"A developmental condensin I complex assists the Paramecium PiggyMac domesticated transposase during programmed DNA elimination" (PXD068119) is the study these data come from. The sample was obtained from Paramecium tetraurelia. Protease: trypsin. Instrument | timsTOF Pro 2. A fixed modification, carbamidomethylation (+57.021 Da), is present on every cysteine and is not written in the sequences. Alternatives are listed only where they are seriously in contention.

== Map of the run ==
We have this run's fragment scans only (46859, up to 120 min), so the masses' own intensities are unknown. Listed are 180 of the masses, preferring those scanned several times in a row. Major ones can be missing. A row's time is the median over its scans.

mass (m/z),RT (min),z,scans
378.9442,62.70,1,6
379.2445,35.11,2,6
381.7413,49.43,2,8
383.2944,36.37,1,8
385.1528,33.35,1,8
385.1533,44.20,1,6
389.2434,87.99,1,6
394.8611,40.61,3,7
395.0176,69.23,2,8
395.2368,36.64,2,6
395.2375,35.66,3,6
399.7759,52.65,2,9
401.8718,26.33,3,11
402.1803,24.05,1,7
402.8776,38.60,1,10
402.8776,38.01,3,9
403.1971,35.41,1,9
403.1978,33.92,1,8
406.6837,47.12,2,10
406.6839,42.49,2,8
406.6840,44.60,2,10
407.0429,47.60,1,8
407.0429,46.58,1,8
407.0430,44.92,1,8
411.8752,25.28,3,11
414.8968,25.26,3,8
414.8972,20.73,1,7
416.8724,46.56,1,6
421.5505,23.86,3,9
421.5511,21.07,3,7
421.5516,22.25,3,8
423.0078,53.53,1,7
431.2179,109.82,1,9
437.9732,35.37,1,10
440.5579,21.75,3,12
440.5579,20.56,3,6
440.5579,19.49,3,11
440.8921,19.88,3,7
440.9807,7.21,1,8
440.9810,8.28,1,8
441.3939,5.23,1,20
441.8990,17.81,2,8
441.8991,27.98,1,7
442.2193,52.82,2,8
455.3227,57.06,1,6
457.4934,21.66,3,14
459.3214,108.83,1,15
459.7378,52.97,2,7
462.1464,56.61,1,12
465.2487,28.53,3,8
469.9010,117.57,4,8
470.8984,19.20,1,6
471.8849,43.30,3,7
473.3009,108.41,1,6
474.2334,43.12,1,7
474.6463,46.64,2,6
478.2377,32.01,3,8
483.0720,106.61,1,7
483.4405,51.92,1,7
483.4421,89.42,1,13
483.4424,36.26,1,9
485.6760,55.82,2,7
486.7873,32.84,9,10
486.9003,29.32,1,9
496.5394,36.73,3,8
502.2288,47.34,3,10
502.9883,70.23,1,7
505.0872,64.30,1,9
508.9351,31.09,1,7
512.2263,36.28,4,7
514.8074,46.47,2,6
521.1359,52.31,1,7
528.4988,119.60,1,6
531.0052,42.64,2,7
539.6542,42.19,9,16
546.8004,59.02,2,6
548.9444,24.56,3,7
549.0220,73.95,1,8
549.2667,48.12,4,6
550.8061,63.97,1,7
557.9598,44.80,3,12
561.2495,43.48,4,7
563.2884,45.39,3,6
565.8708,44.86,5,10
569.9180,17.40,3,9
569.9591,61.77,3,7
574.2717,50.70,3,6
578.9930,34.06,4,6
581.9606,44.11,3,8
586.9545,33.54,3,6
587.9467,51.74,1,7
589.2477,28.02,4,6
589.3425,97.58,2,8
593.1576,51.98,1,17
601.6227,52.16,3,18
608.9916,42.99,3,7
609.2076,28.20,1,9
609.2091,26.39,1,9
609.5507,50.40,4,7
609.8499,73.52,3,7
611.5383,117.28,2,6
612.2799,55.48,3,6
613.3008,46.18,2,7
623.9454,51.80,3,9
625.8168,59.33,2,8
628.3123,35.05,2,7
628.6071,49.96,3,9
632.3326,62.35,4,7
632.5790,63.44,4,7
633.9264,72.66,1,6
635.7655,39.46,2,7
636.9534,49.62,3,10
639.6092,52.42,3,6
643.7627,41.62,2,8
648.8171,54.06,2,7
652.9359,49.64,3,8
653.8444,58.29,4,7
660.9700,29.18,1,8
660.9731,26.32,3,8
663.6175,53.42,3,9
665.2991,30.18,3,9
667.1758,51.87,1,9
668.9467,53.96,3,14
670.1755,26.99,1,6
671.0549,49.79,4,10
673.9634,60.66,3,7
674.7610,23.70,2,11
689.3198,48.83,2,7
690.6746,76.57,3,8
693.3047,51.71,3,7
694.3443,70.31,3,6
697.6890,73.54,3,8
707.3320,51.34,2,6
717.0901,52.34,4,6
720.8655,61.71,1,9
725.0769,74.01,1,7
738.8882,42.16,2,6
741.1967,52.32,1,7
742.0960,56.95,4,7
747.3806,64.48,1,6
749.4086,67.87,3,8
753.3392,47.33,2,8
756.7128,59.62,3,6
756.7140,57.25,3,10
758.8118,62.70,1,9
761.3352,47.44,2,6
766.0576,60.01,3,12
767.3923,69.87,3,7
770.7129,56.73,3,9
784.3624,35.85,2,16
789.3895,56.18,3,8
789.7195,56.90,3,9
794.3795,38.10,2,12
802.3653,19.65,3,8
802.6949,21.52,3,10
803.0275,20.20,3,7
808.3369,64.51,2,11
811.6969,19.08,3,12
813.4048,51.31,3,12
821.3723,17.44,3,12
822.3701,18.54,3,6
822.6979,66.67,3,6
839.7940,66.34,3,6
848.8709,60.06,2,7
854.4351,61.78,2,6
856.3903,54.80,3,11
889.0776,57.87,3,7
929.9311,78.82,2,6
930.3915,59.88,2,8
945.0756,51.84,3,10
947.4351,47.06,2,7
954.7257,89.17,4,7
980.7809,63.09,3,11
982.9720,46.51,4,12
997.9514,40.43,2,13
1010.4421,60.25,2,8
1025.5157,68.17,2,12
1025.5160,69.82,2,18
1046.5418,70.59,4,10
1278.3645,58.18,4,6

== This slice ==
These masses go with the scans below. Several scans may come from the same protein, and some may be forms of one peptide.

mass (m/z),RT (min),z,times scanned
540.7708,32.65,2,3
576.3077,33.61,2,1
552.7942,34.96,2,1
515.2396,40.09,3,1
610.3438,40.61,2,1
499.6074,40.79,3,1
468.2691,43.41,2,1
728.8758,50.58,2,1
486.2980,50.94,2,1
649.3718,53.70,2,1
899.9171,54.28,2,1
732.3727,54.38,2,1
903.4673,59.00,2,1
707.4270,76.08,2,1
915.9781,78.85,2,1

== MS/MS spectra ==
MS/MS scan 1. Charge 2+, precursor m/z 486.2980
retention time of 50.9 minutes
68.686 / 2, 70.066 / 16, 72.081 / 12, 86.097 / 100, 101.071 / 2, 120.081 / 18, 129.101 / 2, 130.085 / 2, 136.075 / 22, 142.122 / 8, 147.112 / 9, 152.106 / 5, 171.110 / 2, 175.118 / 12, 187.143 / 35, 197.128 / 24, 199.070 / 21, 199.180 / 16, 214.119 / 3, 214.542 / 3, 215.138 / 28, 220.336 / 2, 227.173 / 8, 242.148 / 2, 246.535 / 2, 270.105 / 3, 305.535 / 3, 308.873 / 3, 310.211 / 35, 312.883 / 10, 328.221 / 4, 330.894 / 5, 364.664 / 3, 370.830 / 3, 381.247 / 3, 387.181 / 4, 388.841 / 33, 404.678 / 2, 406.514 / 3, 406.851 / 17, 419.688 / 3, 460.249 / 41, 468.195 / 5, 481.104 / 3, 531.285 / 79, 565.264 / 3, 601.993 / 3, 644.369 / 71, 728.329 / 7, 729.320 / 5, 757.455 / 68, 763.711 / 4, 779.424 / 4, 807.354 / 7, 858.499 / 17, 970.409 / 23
What each peak is:
m/z 86.097: imm. L/I
m/z 531.285: y5
m/z 644.369: y6
m/z 757.455: y7
m/z 460.249: y4
m/z 310.211: b3-H2O
m/z 187.143: a2
m/z 215.138: b2
m/z 197.128: b2-H2O
m/z 858.499: y8
m/z 199.180: int LL-CO
m/z 175.118: y1
m/z 72.081: imm. V
m/z 227.173: int LL
m/z 328.221: b3
m/z 242.148: int LAG
First choice: LTLLAGVER [very strong]

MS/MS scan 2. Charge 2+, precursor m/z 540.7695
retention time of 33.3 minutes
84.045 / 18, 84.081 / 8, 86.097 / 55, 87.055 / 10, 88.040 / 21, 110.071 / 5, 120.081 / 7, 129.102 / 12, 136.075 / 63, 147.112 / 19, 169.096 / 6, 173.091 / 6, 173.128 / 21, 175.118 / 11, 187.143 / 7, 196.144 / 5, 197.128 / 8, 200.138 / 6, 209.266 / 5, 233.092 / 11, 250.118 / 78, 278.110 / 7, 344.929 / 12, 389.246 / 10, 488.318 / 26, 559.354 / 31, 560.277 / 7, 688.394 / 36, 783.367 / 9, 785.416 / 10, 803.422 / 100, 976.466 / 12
What each peak is:
m/z 803.422: y7
m/z 250.118: a2
m/z 136.075: imm. Y
m/z 86.097: imm. L/I
m/z 688.394: y6
m/z 559.354: y5
m/z 488.318: y4
m/z 88.040: imm. D
m/z 84.045: imm. E-H2O
m/z 175.118: y1
m/z 87.055: a1
m/z 389.246: y3
m/z 785.416: y7-H2O
m/z 278.110: b2
First choice: NYDEAVLTR [very strong]

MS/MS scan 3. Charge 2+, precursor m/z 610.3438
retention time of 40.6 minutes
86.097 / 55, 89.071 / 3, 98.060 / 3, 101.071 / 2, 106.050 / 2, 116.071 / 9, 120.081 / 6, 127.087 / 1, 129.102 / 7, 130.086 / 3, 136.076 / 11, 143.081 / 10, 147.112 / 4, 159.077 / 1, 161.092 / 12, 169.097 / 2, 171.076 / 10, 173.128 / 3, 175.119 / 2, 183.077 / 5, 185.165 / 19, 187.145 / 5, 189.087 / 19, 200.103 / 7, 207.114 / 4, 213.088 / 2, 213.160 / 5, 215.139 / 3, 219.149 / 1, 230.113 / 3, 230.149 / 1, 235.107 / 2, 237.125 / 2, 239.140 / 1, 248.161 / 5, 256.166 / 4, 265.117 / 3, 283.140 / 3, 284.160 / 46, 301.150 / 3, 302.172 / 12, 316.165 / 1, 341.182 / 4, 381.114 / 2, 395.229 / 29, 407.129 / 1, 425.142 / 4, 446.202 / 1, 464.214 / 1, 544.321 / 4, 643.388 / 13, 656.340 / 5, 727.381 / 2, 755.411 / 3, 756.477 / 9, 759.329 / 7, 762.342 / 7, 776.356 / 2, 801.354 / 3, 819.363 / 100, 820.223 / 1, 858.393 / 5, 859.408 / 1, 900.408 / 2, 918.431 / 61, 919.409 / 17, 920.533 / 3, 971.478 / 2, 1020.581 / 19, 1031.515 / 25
What each peak is:
m/z 86.097: imm. L/I
m/z 1020.581: y8
m/z 643.388: y5
m/z 136.076: imm. Y
m/z 756.477: y6
m/z 200.103: b2
m/z 183.077: b2-NH3
m/z 544.321: y4
m/z 283.140: b3-H2O
m/z 301.150: b3
m/z 101.071: imm. Q
m/z 175.119: y1
m/z 464.214: b4
m/z 446.202: b4-H2O
First choice: AQTYIVQQLR [very strong]

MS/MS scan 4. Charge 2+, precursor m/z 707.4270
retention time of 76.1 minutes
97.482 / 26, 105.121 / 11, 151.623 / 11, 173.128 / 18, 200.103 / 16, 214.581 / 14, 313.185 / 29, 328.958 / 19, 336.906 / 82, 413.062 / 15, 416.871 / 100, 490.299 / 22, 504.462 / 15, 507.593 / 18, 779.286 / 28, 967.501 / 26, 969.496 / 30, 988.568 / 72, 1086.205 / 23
What each peak is:
m/z 988.568: y9
m/z 313.185: b3
m/z 490.299: y4
m/z 200.103: b2
First choice: QALIGIISQPFVK [strong]

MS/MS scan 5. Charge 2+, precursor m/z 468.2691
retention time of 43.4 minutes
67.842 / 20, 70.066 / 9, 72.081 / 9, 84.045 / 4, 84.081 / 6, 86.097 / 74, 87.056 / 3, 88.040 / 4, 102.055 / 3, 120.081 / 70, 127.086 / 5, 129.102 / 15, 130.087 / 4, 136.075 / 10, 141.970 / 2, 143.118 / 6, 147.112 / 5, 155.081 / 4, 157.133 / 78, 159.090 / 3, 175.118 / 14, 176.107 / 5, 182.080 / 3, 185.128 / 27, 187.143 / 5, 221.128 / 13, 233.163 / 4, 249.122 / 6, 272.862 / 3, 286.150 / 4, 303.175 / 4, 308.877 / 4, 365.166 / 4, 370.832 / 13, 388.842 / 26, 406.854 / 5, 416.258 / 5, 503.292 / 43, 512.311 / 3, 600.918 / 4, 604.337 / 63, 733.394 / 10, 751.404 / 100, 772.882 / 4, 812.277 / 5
What each peak is:
m/z 751.404: y6
m/z 157.133: a2
m/z 86.097: imm. L/I
m/z 120.081: imm. F
m/z 604.337: y5
m/z 503.292: y4
m/z 185.128: b2
m/z 175.118: y1
m/z 221.128: int FT-CO
m/z 733.394: y6-H2O
m/z 249.122: int FT
m/z 416.258: y3
m/z 303.175: y2
m/z 84.045: imm. Q-NH3
m/z 286.150: y2-NH3
First choice: ALFTSLQR [very strong]

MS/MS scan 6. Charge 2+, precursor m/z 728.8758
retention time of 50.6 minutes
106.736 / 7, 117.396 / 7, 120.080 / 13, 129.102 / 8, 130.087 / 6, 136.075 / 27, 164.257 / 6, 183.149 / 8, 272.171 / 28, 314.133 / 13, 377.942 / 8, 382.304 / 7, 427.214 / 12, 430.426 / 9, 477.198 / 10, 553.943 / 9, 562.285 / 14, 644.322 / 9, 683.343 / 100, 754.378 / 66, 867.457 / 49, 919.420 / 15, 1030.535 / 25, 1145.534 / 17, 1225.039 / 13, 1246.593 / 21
What each peak is:
m/z 683.343: y6
m/z 754.378: y7
m/z 867.457: y8
m/z 272.171: y2
m/z 136.075: imm. Y
m/z 1030.535: y9
m/z 1246.593: y11
m/z 1145.534: y10
m/z 314.133: int PTD
m/z 427.214: b4
m/z 183.149: a2
First choice: LPTDYLAPNAEPR [very strong]

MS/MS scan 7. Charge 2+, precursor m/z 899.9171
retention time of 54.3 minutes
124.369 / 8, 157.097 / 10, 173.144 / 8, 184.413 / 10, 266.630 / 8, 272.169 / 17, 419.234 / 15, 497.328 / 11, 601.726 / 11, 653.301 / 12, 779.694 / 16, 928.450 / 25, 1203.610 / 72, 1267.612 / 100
What each peak is:
m/z 1267.612: y11
m/z 1203.610: y11-CH4SO
m/z 928.450: y8
m/z 272.169: y2
m/z 419.234: y3
m/z 157.097: b2
First choice: GVSCQPIEGAM[+15.9949]YAFPR [strong]

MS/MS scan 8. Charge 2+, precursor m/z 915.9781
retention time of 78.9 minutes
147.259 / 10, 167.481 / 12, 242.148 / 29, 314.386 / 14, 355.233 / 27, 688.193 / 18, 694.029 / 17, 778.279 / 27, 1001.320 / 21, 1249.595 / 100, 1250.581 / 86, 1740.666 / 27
What each peak is:
m/z 1249.595: y10
m/z 242.148: b2
m/z 355.233: b3
First choice: LQLLNPNFFTPQENR [weak]

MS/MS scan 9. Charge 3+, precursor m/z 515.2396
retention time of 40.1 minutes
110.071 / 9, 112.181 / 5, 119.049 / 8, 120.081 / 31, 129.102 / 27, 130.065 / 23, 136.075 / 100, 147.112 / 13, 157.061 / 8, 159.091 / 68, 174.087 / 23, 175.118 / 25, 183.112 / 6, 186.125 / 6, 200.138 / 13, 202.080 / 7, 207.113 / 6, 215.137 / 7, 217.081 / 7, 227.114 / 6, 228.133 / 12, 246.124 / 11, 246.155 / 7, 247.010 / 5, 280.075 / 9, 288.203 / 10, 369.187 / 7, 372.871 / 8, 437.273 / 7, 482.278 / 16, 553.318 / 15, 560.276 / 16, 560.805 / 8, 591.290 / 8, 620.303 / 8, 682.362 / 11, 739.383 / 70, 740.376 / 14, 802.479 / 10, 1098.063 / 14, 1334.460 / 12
What each peak is:
m/z 739.383: y7
m/z 159.091: imm. W
m/z 175.118: y1
m/z 174.087: a2
m/z 482.278: y4
m/z 553.318: y5
m/z 682.362: y6
m/z 288.203: y2
m/z 110.071: imm. H
m/z 202.080: b2
First choice: NSWGSSWGEAGHIR [very strong]

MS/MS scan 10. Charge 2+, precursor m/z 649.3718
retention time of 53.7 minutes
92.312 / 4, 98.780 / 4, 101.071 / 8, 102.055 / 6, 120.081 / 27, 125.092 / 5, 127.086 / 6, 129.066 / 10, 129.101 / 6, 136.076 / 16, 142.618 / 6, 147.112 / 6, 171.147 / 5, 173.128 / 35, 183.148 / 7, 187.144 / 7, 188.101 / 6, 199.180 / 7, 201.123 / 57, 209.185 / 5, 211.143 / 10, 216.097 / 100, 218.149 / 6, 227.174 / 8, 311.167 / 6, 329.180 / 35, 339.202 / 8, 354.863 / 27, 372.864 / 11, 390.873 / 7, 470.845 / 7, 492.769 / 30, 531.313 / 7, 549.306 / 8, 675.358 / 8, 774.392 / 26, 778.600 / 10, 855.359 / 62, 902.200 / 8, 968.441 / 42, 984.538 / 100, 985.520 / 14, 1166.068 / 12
What each peak is:
m/z 984.538: y9
m/z 201.123: b2
m/z 173.128: a2
m/z 492.769: y9²⁺
m/z 774.392: y7
m/z 101.071: imm. Q
m/z 549.306: y10²⁺
m/z 339.202: int PLQ
m/z 531.313: y5
m/z 147.112: y1
m/z 129.101: y1-H2O
First choice: SIIPLQDTPSVK [strong]

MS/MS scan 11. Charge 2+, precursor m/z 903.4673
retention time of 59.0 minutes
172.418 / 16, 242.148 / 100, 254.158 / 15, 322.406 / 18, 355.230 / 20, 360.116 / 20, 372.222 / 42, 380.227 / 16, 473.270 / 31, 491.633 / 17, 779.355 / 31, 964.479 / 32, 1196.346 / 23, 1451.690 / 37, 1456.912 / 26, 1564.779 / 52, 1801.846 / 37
What each peak is:
m/z 242.148: b2
m/z 1564.779: y14
m/z 372.222: y3
m/z 1451.690: y13
m/z 964.479: y8
m/z 473.270: y4
m/z 355.230: b3
First choice: LQLASTDLSFQETPQK [strong]

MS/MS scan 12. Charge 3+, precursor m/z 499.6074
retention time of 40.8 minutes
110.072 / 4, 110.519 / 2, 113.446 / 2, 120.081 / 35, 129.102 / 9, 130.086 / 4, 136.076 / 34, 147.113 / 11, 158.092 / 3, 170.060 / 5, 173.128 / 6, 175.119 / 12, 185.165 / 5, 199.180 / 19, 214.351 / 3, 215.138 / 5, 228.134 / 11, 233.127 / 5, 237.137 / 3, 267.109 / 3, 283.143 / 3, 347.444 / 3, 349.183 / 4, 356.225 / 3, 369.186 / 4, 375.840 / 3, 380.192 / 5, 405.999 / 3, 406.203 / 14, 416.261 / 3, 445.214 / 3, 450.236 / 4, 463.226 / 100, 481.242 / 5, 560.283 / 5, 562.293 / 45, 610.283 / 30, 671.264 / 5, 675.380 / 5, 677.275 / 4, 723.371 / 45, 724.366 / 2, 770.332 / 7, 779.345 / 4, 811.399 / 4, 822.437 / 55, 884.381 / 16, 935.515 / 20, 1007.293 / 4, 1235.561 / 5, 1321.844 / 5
What each peak is:
m/z 463.226: y5
m/z 822.437: b7
m/z 562.293: y6
m/z 723.371: b6
m/z 610.283: b5
m/z 935.515: b8
m/z 406.203: y4
m/z 175.119: y1
m/z 380.192: int EIH
m/z 675.380: y7
m/z 481.242: b4
m/z 110.072: imm. H
m/z 349.183: y3
m/z 267.109: int HE
m/z 445.214: y5-H2O
m/z 158.092: y1-NH3
First choice: TEIHEIVLVGGSSR [very strong]

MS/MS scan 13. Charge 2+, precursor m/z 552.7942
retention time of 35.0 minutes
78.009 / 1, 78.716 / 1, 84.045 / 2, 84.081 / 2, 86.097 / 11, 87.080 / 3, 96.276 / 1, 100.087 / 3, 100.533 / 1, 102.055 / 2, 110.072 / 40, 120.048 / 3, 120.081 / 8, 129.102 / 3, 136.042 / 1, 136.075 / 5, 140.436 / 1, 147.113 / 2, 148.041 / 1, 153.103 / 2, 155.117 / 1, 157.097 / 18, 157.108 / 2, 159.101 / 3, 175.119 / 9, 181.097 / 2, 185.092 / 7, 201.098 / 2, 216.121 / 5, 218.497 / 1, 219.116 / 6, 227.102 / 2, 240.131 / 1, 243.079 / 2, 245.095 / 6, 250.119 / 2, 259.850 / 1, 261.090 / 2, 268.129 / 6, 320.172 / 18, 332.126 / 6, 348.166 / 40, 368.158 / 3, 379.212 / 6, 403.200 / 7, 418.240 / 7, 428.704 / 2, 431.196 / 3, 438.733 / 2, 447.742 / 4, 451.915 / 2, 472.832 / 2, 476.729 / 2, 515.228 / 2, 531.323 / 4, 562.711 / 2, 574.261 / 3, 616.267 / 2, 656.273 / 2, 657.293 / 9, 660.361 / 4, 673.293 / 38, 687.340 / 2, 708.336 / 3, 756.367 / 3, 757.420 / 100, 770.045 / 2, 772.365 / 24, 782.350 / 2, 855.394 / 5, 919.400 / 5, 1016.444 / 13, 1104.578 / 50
What each peak is:
m/z 757.420: y7
m/z 1104.578: p
m/z 110.072: imm. H
m/z 348.166: b3
m/z 157.097: int GV
m/z 320.172: a3
m/z 86.097: imm. L/I
m/z 175.119: y1
m/z 418.240: y4
m/z 379.212: y7²⁺
m/z 531.323: y5
m/z 660.361: y6
m/z 447.742: y8²⁺
m/z 574.261: b5
m/z 129.102: int GV-CO
m/z 687.340: b6
m/z 438.733: y8-H2O²⁺
m/z 227.102: int PE
m/z 84.045: a1
m/z 102.055: imm. E
m/z 157.108: y1-H2O
First choice: [-17.0265]-QVHPEIGVSR [very strong]

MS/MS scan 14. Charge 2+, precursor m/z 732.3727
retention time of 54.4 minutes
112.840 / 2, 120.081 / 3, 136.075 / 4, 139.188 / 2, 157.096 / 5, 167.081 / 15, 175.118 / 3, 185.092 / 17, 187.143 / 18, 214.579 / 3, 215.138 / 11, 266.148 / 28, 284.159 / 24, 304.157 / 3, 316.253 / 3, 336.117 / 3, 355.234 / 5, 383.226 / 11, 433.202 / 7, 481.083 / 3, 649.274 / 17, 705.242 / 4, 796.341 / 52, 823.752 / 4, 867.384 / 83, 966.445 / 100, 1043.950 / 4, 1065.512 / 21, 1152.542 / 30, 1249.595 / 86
What each peak is:
m/z 966.445: y8
m/z 1249.595: y11
m/z 867.384: y7
m/z 796.341: y6
m/z 1152.542: y10
m/z 266.148: int PSV-H2O
m/z 284.159: int PSV
m/z 1065.512: y9
m/z 187.143: a2
m/z 649.274: y5
m/z 185.092: int PS
m/z 167.081: int PS-H2O
m/z 215.138: b2
m/z 383.226: int PSVV
m/z 433.202: y3
m/z 157.096: int PS-CO
m/z 175.118: y1
m/z 304.157: y2
m/z 120.081: imm. F
First choice: ITPSVVAFTDEER [very strong]

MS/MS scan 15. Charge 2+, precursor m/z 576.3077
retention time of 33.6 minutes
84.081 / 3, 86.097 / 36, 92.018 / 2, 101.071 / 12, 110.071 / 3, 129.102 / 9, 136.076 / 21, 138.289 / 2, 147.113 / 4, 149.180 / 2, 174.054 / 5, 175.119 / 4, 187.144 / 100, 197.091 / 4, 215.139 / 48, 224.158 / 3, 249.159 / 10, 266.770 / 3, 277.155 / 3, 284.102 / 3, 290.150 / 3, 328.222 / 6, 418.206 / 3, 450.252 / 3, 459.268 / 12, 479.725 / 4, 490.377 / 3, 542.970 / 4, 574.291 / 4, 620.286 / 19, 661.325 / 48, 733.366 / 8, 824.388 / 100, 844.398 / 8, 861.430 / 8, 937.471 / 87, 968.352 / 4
What each peak is:
m/z 824.388: y7
m/z 187.144: a2
m/z 937.471: y8
m/z 661.325: y6
m/z 215.139: b2
m/z 86.097: imm. L/I
m/z 136.076: imm. Y
m/z 459.268: y4
m/z 101.071: imm. Q
m/z 249.159: int IY-CO
m/z 328.222: b3
m/z 574.291: y5
m/z 175.119: y1
m/z 277.155: int IY
First choice: TIIYSDVQGR [very strong]

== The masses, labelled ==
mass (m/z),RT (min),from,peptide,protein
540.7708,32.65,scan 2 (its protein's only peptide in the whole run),NYDEAVLTR,Trichocyst matrix protein (A0CDR3) (rests on one peptide)
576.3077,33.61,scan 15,TIIYSDVQGR,"ADP,ATP carrier protein (A0C4U0)"
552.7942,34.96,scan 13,[-17.0265]-QVHPEIGVSR,Histone H2B (A0D7P5)
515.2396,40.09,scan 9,NSWGSSWGEAGHIR,GSPATT00020990001 (or a close relative)
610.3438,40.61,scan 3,AQTYIVQQLR,"3'(2'),5'-bisphosphate nucleotidase (A0BU11)"
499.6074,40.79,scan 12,TEIHEIVLVGGSSR,Hsp70Pt07
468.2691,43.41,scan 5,ALFTSLQR,Aminotransferase class I/classII large domain-containing protein (A0E2A1)
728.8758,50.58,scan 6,LPTDYLAPNAEPR,Uncharacterized protein (A0DR23)
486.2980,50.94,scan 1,LTLLAGVER,"ADP,ATP carrier protein (A0C4U0)"
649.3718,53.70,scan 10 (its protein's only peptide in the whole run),SIIPLQDTPSVK,Peptidase M1 leukotriene A4 hydrolase/aminopeptidase C-terminal domain-containing protein (A0CGV7) (rests on one peptide)
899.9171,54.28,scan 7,GVSCQPIEGAM[+15.9949]YAFPR,Aminotransferase class I/classII large domain-containing protein (A0E2A1)
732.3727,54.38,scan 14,ITPSVVAFTDEER,Hsp70Pt07
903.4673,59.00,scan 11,LQLASTDLSFQETPQK,"ADP,ATP carrier protein (A0C4U0)"
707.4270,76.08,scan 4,QALIGIISQPFVK,"3'(2'),5'-bisphosphate nucleotidase (A0BU11)"
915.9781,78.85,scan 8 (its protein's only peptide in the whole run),LQLLNPNFFTPQENR (uncertain),"Uncharacterized protein (A0CD54), if the peptide is right (rests on one peptide)"

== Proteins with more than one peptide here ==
- Scans 1, 11 and 15: 3 peptides of ADP,ATP carrier protein (GSPATT00006306001, A0C4U0). These scans cover residues 78-86, 172-181 and 250-265 of its 333 residues.
- Scans 3 and 4: 2 peptides of 3'(2'),5'-bisphosphate nucleotidase (GSPATT00032260001, A0BU11). These scans cover residues 49-58 and 143-155 of its 315 residues.
- Scans 5 and 7: 2 peptides of Aminotransferase class I/classII large domain-containing protein (GSPATT00022590001, A0E2A1). These scans cover residues 371-378 and 392-407 of its 487 residues.
- Scans 12 and 14: 2 peptides of ER-type hsp70 (Hsp70Pt07, Q3SE31). These scans cover residues 57-69 and 350-363 of its 651 residues.